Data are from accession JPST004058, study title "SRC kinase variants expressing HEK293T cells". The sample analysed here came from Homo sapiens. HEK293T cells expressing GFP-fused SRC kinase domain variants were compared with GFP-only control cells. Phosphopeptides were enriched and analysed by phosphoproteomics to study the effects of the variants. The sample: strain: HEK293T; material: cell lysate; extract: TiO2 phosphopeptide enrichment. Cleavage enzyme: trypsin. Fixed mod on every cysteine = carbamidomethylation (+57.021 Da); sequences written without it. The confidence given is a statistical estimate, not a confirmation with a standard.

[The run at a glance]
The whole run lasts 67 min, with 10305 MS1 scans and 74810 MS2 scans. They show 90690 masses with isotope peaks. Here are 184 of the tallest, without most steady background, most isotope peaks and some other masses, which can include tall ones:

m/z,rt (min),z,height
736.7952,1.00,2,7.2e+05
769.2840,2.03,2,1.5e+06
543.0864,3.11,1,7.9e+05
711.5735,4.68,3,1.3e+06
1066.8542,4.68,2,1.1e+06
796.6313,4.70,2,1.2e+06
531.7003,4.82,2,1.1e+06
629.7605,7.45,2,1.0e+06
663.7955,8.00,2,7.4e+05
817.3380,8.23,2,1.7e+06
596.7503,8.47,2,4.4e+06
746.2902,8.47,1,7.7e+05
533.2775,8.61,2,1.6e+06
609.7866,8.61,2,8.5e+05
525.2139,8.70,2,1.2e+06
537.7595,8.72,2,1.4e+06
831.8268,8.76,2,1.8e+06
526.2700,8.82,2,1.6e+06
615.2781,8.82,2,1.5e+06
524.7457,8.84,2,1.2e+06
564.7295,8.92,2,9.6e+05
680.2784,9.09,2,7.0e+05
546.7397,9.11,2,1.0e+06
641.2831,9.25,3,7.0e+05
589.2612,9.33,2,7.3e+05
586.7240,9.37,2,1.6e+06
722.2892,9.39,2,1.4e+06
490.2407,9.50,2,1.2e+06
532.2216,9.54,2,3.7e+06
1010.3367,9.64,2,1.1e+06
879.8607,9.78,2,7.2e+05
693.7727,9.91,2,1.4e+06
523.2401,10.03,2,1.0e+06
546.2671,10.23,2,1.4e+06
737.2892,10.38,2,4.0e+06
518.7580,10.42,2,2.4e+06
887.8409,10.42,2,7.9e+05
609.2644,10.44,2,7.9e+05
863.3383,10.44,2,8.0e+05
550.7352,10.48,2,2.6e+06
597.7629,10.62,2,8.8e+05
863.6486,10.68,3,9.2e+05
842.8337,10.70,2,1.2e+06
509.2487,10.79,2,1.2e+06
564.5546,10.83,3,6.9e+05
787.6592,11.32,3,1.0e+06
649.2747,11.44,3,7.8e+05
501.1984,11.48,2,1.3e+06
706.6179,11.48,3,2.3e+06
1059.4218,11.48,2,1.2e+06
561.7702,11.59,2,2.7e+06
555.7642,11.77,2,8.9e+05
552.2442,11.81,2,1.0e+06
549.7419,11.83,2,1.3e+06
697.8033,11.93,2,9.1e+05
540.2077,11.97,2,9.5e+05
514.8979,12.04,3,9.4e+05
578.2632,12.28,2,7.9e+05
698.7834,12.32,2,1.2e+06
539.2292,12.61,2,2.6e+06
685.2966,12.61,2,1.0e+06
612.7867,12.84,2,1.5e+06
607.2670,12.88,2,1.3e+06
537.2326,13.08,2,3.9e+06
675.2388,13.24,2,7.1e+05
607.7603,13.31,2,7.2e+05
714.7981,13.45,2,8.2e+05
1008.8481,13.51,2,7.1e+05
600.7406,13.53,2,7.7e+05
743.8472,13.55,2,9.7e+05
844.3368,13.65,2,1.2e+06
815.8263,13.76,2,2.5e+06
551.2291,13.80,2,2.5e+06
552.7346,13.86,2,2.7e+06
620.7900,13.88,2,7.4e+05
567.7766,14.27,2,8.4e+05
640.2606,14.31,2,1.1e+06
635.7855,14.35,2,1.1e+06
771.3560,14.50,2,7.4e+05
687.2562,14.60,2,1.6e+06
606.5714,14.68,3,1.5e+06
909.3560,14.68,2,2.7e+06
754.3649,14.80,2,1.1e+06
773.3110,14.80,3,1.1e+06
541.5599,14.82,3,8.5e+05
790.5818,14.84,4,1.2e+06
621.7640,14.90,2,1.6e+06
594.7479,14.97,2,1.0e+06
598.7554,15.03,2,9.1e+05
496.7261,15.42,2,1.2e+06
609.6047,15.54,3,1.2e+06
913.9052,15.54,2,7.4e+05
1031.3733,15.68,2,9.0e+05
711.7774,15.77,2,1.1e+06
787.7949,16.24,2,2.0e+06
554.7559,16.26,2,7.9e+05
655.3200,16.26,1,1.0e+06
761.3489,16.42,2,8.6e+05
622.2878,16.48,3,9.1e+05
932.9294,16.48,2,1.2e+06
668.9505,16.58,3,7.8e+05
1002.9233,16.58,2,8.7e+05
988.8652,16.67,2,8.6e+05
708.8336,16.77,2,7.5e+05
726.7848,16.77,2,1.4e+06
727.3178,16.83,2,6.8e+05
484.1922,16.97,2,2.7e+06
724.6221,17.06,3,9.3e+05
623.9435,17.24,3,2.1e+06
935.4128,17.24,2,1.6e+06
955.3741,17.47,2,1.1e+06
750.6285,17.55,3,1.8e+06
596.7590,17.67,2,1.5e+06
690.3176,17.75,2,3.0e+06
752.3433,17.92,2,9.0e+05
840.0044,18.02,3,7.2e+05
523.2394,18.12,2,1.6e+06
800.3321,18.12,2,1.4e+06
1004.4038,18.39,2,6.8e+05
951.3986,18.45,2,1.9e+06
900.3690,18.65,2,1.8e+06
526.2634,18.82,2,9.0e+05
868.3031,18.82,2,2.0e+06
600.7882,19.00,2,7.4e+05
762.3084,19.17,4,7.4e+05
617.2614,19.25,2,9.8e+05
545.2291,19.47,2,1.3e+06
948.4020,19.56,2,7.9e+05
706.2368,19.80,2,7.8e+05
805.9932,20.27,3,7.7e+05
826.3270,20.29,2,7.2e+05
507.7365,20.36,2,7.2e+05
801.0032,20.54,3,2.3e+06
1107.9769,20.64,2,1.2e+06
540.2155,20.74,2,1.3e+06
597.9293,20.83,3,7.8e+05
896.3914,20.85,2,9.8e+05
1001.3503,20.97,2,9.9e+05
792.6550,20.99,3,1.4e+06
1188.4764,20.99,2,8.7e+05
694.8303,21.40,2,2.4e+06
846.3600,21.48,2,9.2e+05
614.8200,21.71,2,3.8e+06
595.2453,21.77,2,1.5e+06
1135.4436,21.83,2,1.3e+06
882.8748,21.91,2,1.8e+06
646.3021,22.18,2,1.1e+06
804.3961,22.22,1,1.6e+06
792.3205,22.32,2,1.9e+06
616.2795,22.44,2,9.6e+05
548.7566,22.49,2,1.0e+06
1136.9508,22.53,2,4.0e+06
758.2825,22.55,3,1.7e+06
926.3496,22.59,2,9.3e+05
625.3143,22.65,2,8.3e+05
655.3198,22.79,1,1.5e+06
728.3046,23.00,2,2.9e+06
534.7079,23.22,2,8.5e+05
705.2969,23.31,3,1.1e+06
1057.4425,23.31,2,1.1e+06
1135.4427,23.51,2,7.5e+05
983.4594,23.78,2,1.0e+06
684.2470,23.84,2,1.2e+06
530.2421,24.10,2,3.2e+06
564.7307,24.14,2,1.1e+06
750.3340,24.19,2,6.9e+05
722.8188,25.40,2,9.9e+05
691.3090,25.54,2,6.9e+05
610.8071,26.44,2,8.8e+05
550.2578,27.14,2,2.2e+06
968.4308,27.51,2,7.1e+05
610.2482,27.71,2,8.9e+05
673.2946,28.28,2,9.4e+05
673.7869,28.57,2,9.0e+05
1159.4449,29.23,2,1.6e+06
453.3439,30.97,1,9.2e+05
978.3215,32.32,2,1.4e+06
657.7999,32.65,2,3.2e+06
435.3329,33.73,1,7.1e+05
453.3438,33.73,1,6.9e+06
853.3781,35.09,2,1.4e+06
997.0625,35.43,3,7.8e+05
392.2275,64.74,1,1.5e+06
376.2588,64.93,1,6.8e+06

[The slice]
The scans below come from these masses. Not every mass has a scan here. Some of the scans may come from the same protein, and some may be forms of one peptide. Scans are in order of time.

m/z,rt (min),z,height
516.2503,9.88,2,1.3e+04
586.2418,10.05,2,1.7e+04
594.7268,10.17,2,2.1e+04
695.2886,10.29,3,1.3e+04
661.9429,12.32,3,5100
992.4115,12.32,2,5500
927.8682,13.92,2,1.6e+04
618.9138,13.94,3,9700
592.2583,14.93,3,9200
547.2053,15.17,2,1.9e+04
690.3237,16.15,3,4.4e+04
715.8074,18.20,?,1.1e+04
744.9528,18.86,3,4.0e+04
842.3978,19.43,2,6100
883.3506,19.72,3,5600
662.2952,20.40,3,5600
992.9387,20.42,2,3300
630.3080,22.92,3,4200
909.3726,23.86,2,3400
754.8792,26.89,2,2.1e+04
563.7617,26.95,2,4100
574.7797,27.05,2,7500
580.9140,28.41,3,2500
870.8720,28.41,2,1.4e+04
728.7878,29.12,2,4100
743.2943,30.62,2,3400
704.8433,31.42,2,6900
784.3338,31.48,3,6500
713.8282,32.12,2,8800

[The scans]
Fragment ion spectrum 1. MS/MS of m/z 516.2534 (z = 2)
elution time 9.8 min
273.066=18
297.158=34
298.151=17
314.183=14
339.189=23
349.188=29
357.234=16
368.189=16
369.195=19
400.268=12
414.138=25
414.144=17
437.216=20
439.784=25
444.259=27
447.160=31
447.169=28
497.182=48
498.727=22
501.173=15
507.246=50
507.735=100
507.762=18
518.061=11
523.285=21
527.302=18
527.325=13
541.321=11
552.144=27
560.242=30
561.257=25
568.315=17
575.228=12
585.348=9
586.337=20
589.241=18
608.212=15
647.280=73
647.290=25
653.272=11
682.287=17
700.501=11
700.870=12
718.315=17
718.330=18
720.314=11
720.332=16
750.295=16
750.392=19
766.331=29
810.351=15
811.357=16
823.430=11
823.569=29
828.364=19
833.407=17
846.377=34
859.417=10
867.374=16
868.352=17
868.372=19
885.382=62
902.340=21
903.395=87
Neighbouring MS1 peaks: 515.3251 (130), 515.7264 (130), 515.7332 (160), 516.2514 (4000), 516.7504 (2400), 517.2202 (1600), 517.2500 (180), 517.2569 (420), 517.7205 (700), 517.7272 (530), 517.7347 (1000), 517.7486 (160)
Interpretation: KGQASLY[Phospho]GK [0.99]
Protein: SWI/SNF complex subunit SMARCC1 (SMARCC1, Q92922)
Fragment assignments: 507.74 parent-NH3++; 903.40 y8; 647.28 y5; 885.38 b8; 507.25 parent-H2O++; 846.38 y7; 297.16 b3-NH3; 447.16 y3; 560.24 y4; 828.36 b7; 414.14 int. LY[Phospho]G; 568.32 b6-NH3; 718.32 y6; 868.35 b8-NH3; 368.19 b4-NH3; 867.37 b8-H2O; 810.35 b7-H2O; 501.17 int. SLY[Phospho]G; 314.18 b3

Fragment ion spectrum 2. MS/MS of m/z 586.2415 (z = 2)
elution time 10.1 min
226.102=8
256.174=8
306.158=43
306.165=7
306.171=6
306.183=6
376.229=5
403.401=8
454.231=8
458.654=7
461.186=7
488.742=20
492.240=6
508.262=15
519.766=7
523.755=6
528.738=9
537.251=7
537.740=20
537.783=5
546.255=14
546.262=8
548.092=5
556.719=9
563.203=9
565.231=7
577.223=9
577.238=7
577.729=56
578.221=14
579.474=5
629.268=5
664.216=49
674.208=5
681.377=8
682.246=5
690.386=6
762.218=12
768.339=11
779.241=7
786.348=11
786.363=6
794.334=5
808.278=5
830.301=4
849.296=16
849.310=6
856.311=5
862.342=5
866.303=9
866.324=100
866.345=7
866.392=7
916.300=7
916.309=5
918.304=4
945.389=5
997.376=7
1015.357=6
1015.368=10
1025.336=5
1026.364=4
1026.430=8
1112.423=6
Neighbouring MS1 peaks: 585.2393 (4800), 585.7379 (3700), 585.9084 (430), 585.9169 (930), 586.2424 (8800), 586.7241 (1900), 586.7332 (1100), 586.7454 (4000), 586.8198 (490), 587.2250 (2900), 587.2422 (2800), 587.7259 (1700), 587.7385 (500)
Interpretation: RVHDY[Phospho]DMR [0.99]
Protein: YTH domain-containing protein 1 (YTHDC1, Q96MU7)
Fragment assignments: 866.32 b6; 577.73 parent-NH3++; 664.22 y4; 306.16 y2; 849.30 b6-NH3; 508.26 b4; 762.22 y5-NH3; 1015.37 y7; 256.17 b2; 537.25 parent-H3PO4++; 458.65 y6++; 577.24 parent-H2O++; 779.24 y5; 916.30 y6

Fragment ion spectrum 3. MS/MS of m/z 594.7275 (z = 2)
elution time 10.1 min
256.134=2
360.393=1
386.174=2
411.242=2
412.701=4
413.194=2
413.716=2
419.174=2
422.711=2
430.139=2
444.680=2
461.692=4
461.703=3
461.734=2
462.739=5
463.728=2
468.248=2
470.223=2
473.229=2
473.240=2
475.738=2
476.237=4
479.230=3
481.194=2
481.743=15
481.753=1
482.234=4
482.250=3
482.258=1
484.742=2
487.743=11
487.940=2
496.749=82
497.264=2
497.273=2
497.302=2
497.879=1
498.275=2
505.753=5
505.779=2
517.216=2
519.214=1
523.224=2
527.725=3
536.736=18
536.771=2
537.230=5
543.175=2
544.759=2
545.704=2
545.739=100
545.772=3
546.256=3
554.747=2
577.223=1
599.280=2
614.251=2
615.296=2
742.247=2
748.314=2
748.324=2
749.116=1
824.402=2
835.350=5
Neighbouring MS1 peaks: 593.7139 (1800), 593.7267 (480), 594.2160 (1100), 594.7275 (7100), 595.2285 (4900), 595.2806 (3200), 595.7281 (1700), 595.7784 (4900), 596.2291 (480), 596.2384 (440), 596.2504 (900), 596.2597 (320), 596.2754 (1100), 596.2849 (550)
Interpretation: S[Phospho]VSSSS[Phospho]YRR [0.40]; alternatively S[Phospho]VSSS[Phospho]SYRR [0.30]; alternatively S[Phospho]VSSSSY[Phospho]RR [0.15]
These differ only in where the modification sits.
Protein: Vimentin (VIM, P08670)
Fragment assignments under the best match: 545.74 parent-H3PO4++; 835.35 y6; 412.70 y7-H3PO4++; 461.69 y7++; 824.40 y7-H3PO4; 256.13 b3-H3PO4; 748.31 y5

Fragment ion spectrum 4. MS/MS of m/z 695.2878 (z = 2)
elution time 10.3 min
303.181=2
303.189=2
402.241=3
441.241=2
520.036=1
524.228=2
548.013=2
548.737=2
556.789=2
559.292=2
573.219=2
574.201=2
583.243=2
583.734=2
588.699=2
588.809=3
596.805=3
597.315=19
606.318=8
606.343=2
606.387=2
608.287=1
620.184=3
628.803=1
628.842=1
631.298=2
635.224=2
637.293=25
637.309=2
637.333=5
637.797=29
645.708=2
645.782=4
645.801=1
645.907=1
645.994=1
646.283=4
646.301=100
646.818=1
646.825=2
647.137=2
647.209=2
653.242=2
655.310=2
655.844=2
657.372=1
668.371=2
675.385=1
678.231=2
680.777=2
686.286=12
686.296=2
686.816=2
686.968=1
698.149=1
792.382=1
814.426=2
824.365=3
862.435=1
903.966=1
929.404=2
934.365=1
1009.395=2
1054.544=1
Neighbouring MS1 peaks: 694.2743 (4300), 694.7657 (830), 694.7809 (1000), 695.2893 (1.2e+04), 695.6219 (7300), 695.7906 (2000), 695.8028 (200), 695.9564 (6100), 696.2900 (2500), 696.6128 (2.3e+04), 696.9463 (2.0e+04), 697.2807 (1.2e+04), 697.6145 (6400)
Interpretation: SHRSS[Phospho]VSS[Phospho]VGAR [0.20]; alternatively SHRSS[Phospho]VS[Phospho]SVGAR [0.20]; alternatively S[Phospho]HRSSVSS[Phospho]VGAR [0.15]; alternatively S[Phospho]HRSSVS[Phospho]SVGAR [0.10]
These differ only in where the modification sits.
Protein: Putative FERM domain-containing protein FRMD8P1 (FRMD8P1, Q9BZ68) (or a close relative), if the peptide is right
Fragment assignments under the best match: 646.30 parent-H3PO4++; 686.29 parent-H2O++; 402.24 y4; 824.37 y8-H3PO4; 635.22 b5; 583.24 y10++; 303.18 y3; 1009.40 y9; 657.37 y7-H3PO4

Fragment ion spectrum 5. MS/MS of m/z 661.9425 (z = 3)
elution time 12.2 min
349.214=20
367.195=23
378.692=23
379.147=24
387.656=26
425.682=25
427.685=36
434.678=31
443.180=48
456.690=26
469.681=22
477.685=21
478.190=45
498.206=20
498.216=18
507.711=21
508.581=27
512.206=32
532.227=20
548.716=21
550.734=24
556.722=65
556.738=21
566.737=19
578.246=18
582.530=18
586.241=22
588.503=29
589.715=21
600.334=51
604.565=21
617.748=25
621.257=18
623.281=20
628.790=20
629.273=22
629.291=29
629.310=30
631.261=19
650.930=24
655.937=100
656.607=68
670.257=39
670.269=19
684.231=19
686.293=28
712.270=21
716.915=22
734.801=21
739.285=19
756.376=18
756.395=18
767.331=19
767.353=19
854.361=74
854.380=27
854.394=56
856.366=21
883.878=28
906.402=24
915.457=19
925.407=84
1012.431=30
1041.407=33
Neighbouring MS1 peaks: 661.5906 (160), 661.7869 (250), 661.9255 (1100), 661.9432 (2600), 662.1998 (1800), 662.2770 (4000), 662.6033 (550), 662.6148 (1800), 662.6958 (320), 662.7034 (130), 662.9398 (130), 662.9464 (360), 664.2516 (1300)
Interpretation: THCVGDSQSSASS[Phospho]PPATSK [0.98]
Protein: Zinc finger protein 335 (ZNF335, Q9H4Z2)
Fragment assignments: 655.94 parent-H2O+++; 925.41 y9; 854.36 y8; 556.72 b11-H2O++; 600.33 y6; 443.18 b8++; 670.26 b6; 427.69 y8++; 1041.41 b10-H2O; 1012.43 y10; 379.15 b7++; 367.20 int. PPAT; 378.69 y8-H3PO4++; 477.69 b9-H2O++; 734.80 y15-H2O++; 498.21 y10-NH3++; 767.33 y7; 739.29 b7-H2O; 684.23 b13-NH3++; 756.40 y8-H3PO4; 498.22 b4

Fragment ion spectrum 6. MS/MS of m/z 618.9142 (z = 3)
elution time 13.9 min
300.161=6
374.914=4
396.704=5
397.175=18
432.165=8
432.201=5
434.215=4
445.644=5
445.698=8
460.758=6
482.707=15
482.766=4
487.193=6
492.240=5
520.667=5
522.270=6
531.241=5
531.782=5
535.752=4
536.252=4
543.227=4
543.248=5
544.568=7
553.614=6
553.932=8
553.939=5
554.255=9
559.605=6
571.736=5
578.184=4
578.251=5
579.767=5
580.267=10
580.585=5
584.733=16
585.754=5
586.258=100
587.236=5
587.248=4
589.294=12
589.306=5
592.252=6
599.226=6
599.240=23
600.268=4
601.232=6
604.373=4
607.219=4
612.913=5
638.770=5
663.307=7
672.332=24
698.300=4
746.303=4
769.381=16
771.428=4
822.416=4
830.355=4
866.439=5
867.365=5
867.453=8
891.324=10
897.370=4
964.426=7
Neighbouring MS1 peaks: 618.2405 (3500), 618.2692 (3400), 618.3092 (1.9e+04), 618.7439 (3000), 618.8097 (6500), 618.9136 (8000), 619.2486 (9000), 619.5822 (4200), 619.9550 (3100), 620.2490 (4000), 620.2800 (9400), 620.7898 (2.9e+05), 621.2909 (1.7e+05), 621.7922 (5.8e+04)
Interpretation: KHS[Phospho]PS[Phospho]PPPPT[Phospho]PTESR [0.95]
Protein: SWI/SNF complex subunit SMARCC1 (SMARCC1, Q92922)
Fragment assignments: 586.26 parent-H3PO4+++; 672.33 y6-H3PO4; 599.24 b5-H3PO4; 397.18 b7-H3PO4++; 769.38 y7-H3PO4; 584.73 b10-H3PO4++; 482.71 y8++; 589.29 y5; 891.32 b7; 445.70 b8-H3PO4++; 964.43 y8; 579.77 y10++; 612.91 parent-H2O+++; 492.24 y4; 867.37 y7; 531.24 y9++; 866.44 y8-H3PO4; 543.23 b9++; 746.30 y13-H3PO4++

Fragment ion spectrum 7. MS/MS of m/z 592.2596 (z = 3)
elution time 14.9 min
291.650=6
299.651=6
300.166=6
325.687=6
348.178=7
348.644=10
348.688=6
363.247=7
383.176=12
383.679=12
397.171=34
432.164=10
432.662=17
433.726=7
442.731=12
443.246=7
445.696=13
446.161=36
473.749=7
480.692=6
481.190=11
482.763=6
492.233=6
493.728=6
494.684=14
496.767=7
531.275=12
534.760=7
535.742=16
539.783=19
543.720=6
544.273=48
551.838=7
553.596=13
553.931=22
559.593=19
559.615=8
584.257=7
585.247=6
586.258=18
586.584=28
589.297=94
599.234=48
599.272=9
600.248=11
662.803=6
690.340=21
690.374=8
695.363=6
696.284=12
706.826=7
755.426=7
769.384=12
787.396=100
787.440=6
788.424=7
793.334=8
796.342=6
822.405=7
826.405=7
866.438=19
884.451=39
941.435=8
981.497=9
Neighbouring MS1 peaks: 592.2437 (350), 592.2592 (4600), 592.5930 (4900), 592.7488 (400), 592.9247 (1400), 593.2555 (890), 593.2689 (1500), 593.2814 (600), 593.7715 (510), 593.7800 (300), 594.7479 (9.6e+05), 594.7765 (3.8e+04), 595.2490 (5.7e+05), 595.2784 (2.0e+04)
Compared with scan 6, this peptide measures about 79.96 Da lighter. Recurring here: scan 6's y4 and y5. Moved by the same mass, divided by the ion's charge: that scan's y7 to 787.40, y8 to 884.45, y8++ to 442.73, y10++ to 539.78.
Interpretation: KHS[Phospho]PS[Phospho]PPPPTPTESR [0.99]
Protein: SWI/SNF complex subunit SMARCC1 (SMARCC1, Q92922)
Fragment assignments: 787.40 y7; 589.30 y5; 599.23 b5-H3PO4; 884.45 y8; 446.16 b7++; 397.17 b7-H3PO4++; 586.58 parent-NH3+++; 690.34 y6; 559.59 parent-H3PO4+++; 539.78 y10++; 866.44 y8-H2O; 586.26 parent-H2O+++; 494.68 b8++; 445.70 b8-H3PO4++; 531.28 y10-NH3++; 696.28 b6-H3PO4; 769.38 y7-H2O; 442.73 y8++; 348.64 b6-H3PO4++; 981.50 y9; 793.33 b7-H3PO4; 433.73 y8-H2O++; 662.80 y12-H2O++; 492.23 y4

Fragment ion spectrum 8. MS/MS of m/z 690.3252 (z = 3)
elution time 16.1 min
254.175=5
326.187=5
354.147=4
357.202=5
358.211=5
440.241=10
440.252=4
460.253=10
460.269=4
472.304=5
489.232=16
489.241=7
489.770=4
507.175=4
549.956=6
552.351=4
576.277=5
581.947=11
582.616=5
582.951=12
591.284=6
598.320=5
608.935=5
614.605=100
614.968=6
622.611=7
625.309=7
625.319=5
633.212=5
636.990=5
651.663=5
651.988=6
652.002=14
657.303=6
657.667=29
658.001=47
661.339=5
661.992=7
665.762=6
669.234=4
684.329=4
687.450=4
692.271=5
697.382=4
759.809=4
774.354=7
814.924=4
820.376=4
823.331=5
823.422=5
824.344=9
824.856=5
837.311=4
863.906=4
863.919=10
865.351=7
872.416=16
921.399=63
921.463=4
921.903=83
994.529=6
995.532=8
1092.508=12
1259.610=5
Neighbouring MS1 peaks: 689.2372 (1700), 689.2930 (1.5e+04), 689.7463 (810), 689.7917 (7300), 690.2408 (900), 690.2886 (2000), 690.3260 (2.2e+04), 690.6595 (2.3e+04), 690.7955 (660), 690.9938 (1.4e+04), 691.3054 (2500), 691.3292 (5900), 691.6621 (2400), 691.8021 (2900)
Interpretation: VKPVGAAGGSST[Phospho]PS[Phospho]PRPSTR [0.40]; alternatively VKPVGAAGGS[Phospho]STPS[Phospho]PRPSTR [0.30]; alternatively VKPVGAAGGSS[Phospho]TPS[Phospho]PRPSTR [0.20]
These differ only in where the modification sits.
Protein: Killer cell lectin-like receptor subfamily G member 2 (KLRG2, A4D1S0)
Fragment assignments under the best match: 614.61 y18+++; 921.90 y18++ isotope; 921.40 y18++; 658.00 parent-H3PO4+++ isotope; 657.67 parent-H3PO4+++; 489.23 y8++; 872.42 y18-H3PO4++; 1092.51 b12; 460.25 y4; 440.24 y8-H3PO4++; 774.35 y16-H3PO4++; 994.53 b12-H3PO4; 657.30 y19+++; 357.20 y6++; 552.35 b6

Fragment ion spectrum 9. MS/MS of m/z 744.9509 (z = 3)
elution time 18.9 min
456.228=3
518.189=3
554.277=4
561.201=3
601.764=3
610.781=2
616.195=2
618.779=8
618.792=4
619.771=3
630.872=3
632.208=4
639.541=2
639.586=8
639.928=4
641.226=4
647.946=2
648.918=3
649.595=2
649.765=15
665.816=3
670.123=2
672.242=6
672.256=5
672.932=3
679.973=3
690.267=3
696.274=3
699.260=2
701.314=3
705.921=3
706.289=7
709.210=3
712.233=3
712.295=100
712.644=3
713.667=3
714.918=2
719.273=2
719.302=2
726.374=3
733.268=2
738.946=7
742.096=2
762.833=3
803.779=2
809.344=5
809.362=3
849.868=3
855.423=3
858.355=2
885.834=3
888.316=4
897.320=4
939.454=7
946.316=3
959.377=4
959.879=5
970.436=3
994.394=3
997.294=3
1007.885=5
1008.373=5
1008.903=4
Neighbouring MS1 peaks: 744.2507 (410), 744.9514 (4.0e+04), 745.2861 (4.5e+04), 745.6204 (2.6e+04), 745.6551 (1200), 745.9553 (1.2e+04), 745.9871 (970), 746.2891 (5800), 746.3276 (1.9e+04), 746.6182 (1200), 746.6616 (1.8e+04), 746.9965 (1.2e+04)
Interpretation: none found

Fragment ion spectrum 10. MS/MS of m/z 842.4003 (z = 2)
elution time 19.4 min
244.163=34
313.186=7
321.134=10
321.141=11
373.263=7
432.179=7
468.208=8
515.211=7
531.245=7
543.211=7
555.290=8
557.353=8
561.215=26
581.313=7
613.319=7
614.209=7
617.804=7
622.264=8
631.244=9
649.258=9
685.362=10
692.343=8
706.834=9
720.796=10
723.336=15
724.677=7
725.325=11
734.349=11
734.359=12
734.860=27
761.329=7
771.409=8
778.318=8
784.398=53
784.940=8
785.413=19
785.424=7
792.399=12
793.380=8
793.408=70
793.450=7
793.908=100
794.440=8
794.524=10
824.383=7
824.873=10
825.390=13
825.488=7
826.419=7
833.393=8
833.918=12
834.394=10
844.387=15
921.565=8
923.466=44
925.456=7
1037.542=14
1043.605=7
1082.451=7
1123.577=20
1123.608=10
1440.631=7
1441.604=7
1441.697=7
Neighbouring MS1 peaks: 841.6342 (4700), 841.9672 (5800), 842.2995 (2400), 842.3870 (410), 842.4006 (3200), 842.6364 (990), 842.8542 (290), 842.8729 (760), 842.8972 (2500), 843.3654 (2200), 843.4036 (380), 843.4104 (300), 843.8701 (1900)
Interpretation: SESQESLVTS[Phospho]PSKPK [0.60]; alternatively SESQESLVTSPS[Phospho]KPK [0.40]
These differ only in where the modification sits.
Protein: Putative Polycomb group protein ASXL2 (ASXL2, Q76L83)
Fragment assignments under the best match: 793.91 parent-H3PO4++ isotope; 793.41 parent-H3PO4++; 923.47 y8; 244.16 y2; 561.22 b5; 1123.58 y10; 723.34 y6; 734.36 y13++; 685.36 y13-H3PO4++; 833.39 parent-H2O++; 617.80 y11-H2O++; 824.38 y7; 313.19 int. PSK; 1440.63 b13; 543.21 b5-H2O; 761.33 b7; 432.18 b4; 825.49 y8-H3PO4

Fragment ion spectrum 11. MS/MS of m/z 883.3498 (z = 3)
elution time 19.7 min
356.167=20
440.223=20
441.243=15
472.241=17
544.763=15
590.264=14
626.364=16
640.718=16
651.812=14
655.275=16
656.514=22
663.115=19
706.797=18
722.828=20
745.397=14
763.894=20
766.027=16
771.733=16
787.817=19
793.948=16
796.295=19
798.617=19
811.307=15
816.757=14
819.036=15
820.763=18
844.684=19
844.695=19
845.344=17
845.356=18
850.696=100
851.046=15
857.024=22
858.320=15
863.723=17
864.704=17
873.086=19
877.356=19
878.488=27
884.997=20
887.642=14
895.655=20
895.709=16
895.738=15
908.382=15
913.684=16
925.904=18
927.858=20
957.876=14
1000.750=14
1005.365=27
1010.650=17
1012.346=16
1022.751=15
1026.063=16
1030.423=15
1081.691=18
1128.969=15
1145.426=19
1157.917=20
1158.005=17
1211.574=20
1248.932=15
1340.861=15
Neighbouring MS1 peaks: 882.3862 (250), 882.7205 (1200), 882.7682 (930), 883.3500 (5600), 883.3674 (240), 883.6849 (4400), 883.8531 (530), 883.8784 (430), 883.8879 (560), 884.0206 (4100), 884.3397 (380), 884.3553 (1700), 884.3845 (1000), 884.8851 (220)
Interpretation: no peptide assigned

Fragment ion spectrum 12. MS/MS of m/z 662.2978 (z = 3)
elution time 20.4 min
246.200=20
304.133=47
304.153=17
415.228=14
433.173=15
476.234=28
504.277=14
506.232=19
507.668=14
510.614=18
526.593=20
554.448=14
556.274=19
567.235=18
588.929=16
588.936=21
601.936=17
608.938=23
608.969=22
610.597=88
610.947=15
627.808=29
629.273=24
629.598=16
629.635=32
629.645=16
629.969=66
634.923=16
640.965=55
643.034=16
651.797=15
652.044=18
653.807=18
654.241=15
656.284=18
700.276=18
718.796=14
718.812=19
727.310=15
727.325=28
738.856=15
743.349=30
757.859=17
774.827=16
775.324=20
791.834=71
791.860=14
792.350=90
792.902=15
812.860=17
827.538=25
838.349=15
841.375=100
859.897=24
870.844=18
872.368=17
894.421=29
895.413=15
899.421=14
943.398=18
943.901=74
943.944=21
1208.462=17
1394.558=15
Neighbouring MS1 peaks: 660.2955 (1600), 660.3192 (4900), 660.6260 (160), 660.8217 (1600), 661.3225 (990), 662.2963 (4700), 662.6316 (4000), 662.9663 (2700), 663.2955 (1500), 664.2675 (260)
Interpretation: VGM[Oxidation]VETNS[Phospho]QDRPVDDVK [0.85]
Protein: Peptidyl-prolyl cis-trans isomerase-like 1 (PPIL1, Q9Y3C6)
Fragment assignments: 841.38 y14++; 791.83 y13++; 629.97 parent-H3PO4+++ isotope; 640.97 parent-CH4SO+++; 304.13 b3; 629.64 parent-H3PO4+++; 894.42 y16-H3PO4++; 627.81 y11-H3PO4++; 727.33 y12++; 476.23 y4; 629.27 y16+++; 718.81 y12-NH3++; 656.28 parent-H2O+++; 943.40 y16++; 433.17 int. GM[Oxidation]VE

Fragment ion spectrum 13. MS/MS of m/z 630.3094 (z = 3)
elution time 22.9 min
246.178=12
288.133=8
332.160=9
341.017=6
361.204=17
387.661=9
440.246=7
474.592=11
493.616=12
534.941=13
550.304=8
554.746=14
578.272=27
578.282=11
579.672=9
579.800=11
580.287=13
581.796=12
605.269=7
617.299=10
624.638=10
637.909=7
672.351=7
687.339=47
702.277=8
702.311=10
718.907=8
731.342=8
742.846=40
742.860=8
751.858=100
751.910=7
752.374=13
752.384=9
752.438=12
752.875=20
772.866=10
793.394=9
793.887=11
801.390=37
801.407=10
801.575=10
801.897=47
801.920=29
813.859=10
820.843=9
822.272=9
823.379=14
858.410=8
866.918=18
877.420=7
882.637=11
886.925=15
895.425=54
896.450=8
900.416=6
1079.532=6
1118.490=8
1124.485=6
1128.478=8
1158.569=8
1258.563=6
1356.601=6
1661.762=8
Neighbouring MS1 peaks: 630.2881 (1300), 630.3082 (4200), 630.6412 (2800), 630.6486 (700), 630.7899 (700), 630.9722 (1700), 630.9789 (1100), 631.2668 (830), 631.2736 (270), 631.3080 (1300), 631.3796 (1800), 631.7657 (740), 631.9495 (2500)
Interpretation: VGMVETNSQDRPVDDVK [0.99]
Protein: Peptidyl-prolyl cis-trans isomerase-like 1 (PPIL1, Q9Y3C6)
Fragment assignments: 751.86 y13++; 895.43 y16++; 801.90 y14++ isotope; 687.34 y12++; 742.85 y13-H2O++; 801.39 y14++; 866.92 y15++; 361.20 y3; 886.93 y16-NH3++; 246.18 y2; 579.80 y10++; 578.28 y15+++; 624.64 parent-NH3+++; 617.30 b6; 813.86 b15-NH3++; 858.41 y15-NH3++; 1158.57 y10; 288.13 b3; 731.34 b7; 672.35 y6

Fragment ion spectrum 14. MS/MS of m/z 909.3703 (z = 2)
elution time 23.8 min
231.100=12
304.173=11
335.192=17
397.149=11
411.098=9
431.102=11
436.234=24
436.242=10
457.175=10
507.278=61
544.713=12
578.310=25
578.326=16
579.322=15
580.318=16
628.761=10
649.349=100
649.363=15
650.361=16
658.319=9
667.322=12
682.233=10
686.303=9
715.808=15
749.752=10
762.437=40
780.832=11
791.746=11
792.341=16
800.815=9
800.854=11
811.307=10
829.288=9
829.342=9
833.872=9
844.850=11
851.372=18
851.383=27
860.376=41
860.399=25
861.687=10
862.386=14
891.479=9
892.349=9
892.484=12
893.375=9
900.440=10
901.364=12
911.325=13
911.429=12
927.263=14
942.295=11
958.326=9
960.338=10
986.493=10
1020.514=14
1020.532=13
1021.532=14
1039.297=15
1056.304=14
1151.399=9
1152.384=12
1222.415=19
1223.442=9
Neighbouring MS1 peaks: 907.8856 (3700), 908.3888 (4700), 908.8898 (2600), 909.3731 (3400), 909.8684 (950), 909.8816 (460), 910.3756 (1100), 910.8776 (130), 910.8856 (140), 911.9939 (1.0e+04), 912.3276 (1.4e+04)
Interpretation: EEENS[Phospho]EEELAAATTSK [0.99]
Protein: Myb-related protein B (MYBL2, P10244)
Fragment assignments: 649.35 y7; 507.28 y5; 860.38 parent-H3PO4++; 762.44 y8; 578.31 y6; 1222.42 b10-H2O; 335.19 y3; 715.81 y13++; 927.26 b7; 1020.51 y10; 1056.30 b8; 231.10 a2; 844.85 y15++; 436.24 y4; 891.48 y9; 829.29 b7-H3PO4; 958.33 b8-H3PO4

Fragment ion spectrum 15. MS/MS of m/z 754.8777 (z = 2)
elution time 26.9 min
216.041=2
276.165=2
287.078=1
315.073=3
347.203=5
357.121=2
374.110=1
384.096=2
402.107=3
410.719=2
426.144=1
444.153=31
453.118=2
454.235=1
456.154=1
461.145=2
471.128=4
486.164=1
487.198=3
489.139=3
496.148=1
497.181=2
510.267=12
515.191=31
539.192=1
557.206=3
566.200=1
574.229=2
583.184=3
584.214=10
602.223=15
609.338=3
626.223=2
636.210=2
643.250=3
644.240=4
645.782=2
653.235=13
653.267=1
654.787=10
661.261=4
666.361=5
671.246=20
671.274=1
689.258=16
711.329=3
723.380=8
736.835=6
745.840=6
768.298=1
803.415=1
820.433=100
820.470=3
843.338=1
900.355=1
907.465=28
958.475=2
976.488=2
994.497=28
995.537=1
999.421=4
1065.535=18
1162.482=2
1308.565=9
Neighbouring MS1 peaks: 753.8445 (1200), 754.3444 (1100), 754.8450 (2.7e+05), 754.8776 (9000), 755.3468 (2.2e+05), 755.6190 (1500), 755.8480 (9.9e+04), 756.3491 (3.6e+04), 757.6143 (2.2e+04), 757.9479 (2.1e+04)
Interpretation: unidentified

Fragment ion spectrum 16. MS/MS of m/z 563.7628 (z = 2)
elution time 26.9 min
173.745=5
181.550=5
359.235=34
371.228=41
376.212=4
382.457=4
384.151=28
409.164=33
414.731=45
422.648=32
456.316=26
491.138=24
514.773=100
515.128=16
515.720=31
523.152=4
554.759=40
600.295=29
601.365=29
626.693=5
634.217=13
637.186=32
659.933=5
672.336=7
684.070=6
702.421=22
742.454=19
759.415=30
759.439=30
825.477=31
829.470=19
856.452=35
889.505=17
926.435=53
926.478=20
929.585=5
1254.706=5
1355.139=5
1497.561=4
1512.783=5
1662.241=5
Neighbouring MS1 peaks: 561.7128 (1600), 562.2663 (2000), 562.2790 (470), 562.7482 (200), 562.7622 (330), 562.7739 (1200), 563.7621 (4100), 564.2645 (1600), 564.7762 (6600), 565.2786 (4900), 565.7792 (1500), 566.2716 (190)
Interpretation: AES[Phospho]GTELLAR [0.99]
Protein: DNA repair protein XRCC2 (XRCC2, O43543)
Fragment assignments: 514.77 parent-H3PO4++; 926.44 y8; 414.73 y8-H3PO4++; 554.76 parent-H2O++; 359.24 y3; 637.19 b6-H2O; 759.44 y7; 601.37 y5; 702.42 y6

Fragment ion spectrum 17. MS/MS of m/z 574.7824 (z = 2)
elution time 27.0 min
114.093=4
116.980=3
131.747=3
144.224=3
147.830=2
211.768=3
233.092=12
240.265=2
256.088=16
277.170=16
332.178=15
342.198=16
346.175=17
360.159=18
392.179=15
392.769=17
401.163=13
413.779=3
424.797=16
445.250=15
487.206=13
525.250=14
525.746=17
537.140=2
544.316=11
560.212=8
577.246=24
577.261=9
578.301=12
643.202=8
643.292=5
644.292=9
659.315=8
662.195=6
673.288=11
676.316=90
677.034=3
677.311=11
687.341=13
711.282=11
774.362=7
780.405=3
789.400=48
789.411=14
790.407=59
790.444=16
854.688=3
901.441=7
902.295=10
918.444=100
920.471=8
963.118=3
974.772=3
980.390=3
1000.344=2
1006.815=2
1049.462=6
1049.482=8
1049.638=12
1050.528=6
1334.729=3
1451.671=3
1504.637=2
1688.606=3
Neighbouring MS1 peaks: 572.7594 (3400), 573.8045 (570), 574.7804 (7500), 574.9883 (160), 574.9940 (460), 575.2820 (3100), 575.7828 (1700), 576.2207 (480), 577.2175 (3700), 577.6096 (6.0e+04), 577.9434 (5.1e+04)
Interpretation: VMEIVDADEK [0.99]
Protein: FACT complex subunit SPT16 (SUPT16H, Q9Y5B9)
Fragment assignments: 918.44 y8; 676.32 y6; 789.40 y7; 577.25 y5; 360.16 b3; 525.25 y9++; 687.34 b6; 1049.48 y9; 560.21 y5-NH3

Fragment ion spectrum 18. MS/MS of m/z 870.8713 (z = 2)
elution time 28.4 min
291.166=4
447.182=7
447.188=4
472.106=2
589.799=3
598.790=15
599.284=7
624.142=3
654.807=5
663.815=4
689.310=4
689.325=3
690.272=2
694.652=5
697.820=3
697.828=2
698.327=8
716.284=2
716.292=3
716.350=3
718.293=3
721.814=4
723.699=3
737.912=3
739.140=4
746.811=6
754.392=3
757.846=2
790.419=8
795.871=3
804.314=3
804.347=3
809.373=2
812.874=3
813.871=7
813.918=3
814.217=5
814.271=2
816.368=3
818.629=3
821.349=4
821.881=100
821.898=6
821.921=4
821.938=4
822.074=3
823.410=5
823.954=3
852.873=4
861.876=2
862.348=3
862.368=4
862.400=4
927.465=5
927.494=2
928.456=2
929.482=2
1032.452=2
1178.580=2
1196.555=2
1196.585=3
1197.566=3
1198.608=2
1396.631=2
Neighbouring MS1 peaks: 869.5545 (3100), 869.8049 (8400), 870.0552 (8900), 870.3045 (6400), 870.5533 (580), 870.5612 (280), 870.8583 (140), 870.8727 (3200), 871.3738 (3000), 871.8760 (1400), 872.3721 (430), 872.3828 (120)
Interpretation: TFS[Phospho]EPGDHPGMLTSGK [0.90]
Protein: Uridine-cytidine kinase 1 (UCK1, Q9HA47)
Fragment assignments: 821.88 parent-H3PO4++; 598.79 y12++; 790.42 y8; 746.81 y14++; 927.47 y9; 654.81 y13-NH3++; 291.17 y3; 447.19 b4-H3PO4; 716.29 b7-H3PO4; 1196.59 y12; 697.82 y14-H3PO4++; 862.35 parent-NH3++; 861.88 parent-H2O++; 814.27 b7; 1178.58 y12-H2O

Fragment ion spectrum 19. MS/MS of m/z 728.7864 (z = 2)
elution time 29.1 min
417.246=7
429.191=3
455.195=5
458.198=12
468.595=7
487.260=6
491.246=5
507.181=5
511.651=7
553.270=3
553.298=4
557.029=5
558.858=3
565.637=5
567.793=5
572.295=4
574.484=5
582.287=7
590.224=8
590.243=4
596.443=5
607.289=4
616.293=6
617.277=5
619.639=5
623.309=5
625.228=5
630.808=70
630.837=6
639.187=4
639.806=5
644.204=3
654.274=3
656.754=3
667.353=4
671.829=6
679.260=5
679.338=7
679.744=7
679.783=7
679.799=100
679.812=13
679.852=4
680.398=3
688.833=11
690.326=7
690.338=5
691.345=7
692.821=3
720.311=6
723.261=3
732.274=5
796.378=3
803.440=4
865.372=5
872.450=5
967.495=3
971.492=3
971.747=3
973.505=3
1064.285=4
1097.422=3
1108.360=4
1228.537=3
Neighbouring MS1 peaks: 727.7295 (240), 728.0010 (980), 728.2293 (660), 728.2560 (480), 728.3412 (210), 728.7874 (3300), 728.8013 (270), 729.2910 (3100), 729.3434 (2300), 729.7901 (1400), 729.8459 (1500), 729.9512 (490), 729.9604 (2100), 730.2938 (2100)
Interpretation: GSY[Phospho]VS[Phospho]IHSSGFR [0.50]; alternatively GS[Phospho]YVS[Phospho]IHSSGFR [0.35]
These differ only in where the modification sits.
Protein: Spliceosome RNA helicase DDX39B (DDX39B, Q13838) (or a close relative)
Fragment assignments under the best match: 679.80 parent-H3PO4++; 690.33 y6; 872.45 y8-H3PO4; 656.75 y10++; 553.27 y5; 971.49 y9-H3PO4

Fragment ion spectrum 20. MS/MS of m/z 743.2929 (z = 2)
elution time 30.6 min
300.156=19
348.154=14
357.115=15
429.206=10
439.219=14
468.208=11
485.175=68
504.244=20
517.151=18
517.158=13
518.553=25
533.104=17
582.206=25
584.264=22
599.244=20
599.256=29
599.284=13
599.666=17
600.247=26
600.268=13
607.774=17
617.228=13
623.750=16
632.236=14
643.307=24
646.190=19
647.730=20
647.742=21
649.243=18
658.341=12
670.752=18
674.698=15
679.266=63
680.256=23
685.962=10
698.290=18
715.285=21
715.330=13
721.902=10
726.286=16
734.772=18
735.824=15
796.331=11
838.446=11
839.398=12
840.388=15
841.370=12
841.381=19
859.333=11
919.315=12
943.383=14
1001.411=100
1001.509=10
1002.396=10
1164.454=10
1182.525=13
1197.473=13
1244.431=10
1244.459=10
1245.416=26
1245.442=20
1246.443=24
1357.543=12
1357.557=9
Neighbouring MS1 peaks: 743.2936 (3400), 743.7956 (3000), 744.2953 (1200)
Interpretation: GALY[Phospho]CELCYEK [0.99]
Protein: PDZ and LIM domain protein 5 (PDLIM5, Q96HC4)
Fragment assignments: 1001.41 y7; 485.18 b4; 679.27 y9++; 599.24 y4; 841.38 y6; 517.15 int. LY[Phospho]C; 670.75 y9-NH3++; 734.77 parent-NH3++; 439.22 y3; 348.15 y5-NH3++; 1357.54 y9; 1244.43 y8

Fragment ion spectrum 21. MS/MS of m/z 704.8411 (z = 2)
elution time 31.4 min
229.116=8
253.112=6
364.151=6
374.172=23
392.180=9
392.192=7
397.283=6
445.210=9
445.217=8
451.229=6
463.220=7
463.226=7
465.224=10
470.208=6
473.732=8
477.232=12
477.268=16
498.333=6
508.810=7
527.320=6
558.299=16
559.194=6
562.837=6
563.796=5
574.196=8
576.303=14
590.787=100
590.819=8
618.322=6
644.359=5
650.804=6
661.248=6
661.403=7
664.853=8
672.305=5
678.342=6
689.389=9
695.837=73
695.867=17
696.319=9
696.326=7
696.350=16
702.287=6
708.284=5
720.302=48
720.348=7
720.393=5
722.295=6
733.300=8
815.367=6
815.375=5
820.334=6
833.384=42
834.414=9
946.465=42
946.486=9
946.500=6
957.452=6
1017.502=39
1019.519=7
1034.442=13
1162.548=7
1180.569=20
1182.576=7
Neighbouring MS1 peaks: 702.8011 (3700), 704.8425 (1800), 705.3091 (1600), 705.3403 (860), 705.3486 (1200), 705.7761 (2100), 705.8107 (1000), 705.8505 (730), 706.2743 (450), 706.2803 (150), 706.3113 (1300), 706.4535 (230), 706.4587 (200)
Interpretation: EVYALLY[Phospho]SDKK [0.99]
Protein: DNA methyltransferase 1-associated protein 1 (DMAP1, Q9NPF5)
Fragment assignments: 590.79 y9++; 695.84 parent-H2O++; 720.30 y5; 946.47 y7; 833.38 y6; 1017.50 y8; 374.17 b3-H2O; 1180.57 y9; 558.30 b5-H2O; 477.27 y4; 576.30 b5; 465.22 y7-NH3++; 689.39 b6; 392.18 b3; 445.21 b4-H2O; 229.12 b2; 574.20 int. Y[Phospho]SDK; 473.73 y7++; 696.33 parent-NH3++; 463.22 b4; 1162.55 y9-H2O; 470.21 int. LLY[Phospho]; 702.29 y5-H2O; 815.37 y6-H2O

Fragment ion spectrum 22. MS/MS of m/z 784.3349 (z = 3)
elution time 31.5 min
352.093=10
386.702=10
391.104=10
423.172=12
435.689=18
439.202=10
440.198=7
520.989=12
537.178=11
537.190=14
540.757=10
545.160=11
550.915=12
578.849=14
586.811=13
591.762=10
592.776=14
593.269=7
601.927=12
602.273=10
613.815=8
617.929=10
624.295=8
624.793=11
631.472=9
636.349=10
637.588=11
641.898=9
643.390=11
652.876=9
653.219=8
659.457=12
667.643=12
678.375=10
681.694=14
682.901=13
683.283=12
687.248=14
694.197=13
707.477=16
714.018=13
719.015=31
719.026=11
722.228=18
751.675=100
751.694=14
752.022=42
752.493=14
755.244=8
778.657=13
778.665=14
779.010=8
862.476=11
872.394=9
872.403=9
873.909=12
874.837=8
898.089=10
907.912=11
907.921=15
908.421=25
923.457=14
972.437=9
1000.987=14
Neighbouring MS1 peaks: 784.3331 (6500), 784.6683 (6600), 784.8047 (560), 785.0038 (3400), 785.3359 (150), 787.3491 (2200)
Interpretation: S[Phospho]PSGGAAGPLLT[Phospho]PSQS[Phospho]LDGSRR [0.20]; alternatively S[Phospho]PSGGAAGPLLT[Phospho]PSQSLDGS[Phospho]RR [0.15]; alternatively S[Phospho]PSGGAAGPLLT[Phospho]PS[Phospho]QSLDGSRR [0.10]
These differ only in where the modification sits.
Protein: BTB/POZ domain-containing protein KCTD12 (KCTD12, Q96CX2), if the peptide is right
Fragment assignments under the best match: 751.68 parent-H3PO4+++; 435.69 y7++; 778.66 parent-NH3+++; 907.91 y16++; 537.18 b6; 391.10 b4-H2O; 591.76 y10++; 439.20 b6-H3PO4; 386.70 y7-H3PO4++; 352.09 b3; 872.39 y15++

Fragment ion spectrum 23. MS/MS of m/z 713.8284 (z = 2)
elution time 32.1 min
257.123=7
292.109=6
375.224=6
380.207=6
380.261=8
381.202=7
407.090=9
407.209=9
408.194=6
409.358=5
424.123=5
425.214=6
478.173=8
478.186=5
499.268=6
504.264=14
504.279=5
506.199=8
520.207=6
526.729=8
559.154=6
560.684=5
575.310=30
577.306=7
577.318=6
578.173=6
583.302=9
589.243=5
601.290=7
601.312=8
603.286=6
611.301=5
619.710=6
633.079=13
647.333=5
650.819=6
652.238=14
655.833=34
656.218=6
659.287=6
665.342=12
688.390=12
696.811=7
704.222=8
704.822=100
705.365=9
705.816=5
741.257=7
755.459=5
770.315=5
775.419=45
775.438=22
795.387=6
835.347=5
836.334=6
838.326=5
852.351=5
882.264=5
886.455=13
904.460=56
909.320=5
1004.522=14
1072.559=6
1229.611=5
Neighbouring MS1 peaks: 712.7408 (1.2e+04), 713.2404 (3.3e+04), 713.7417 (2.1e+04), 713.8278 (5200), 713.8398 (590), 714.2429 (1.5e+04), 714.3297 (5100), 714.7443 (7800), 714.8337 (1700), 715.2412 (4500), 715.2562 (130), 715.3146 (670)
Interpretation: QQS[Phospho]VESLAEEVK [0.99]
Protein: Nesprin-2 (SYNE2, Q8WXH0)
Fragment assignments: 704.82 parent-H2O++; 904.46 y8; 775.42 y7; 575.31 y5; 504.26 y4; 652.24 b5; 886.46 y8-H2O; 688.39 y6; 407.09 b3-NH3; 257.12 b2; 375.22 y3; 425.21 b4-H3PO4; 1072.56 y10-H3PO4; 424.12 b3; 852.35 b7

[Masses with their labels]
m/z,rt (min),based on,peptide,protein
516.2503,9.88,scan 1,KGQASLY[Phospho]GK,SMARCC1
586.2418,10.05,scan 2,RVHDY[Phospho]DMR,YTHDC1
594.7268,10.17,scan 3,S[Phospho]VSSSS[Phospho]YRR (site uncertain),VIM
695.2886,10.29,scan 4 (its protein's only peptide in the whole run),SHRSS[Phospho]VSS[Phospho]VGAR (only a guess),"FRMD8P1 (or a close relative), if the peptide is right (rests on one peptide)"
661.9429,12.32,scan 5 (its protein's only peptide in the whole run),THCVGDSQSSASS[Phospho]PPATSK,ZNF335 (rests on one peptide)
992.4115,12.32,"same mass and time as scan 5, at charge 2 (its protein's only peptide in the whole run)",THCVGDSQSSASS[Phospho]PPATSK,ZNF335 (rests on one peptide)
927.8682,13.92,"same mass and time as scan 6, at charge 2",KHS[Phospho]PS[Phospho]PPPPT[Phospho]PTESR,SMARCC1
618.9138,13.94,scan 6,KHS[Phospho]PS[Phospho]PPPPT[Phospho]PTESR,SMARCC1
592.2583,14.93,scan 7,KHS[Phospho]PS[Phospho]PPPPTPTESR,SMARCC1
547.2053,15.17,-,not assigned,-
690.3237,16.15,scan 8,VKPVGAAGGSST[Phospho]PS[Phospho]PRPSTR (site uncertain),KLRG2
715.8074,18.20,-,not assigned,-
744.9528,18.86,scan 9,not assigned,-
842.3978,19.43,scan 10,SESQESLVTS[Phospho]PSKPK (site uncertain),ASXL2
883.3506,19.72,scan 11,not assigned,-
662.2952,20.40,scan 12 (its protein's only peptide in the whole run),VGM[Oxidation]VETNS[Phospho]QDRPVDDVK,PPIL1 (rests on one peptide)
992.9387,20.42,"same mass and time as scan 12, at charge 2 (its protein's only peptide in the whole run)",VGM[Oxidation]VETNS[Phospho]QDRPVDDVK,PPIL1 (rests on one peptide)
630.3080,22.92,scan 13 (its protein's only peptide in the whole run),VGMVETNSQDRPVDDVK,PPIL1 (rests on one peptide)
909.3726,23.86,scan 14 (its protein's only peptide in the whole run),EEENS[Phospho]EEELAAATTSK,MYBL2 (rests on one peptide)
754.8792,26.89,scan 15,not assigned,-
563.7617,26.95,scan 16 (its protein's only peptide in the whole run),AES[Phospho]GTELLAR,XRCC2 (rests on one peptide)
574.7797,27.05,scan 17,VMEIVDADEK,SUPT16H
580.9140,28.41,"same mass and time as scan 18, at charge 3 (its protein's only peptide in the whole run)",TFS[Phospho]EPGDHPGMLTSGK,UCK1 (rests on one peptide)
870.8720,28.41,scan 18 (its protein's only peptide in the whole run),TFS[Phospho]EPGDHPGMLTSGK,UCK1 (rests on one peptide)
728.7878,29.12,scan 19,GSY[Phospho]VS[Phospho]IHSSGFR (site uncertain),DDX39B (or a close relative)
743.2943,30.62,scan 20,GALY[Phospho]CELCYEK,PDLIM5
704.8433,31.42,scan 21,EVYALLY[Phospho]SDKK,DMAP1
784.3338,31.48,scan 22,S[Phospho]PSGGAAGPLLT[Phospho]PSQS[Phospho]LDGSRR (only a guess),"KCTD12, if the peptide is right"
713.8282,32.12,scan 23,QQS[Phospho]VESLAEEVK,SYNE2

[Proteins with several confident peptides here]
- Scans 1, 6 and 7: 2 peptides of SWI/SNF complex subunit SMARCC1 (SMARCC1, Q92922). These scans cover residues 326-340 and 346-354 of its 1105 residues.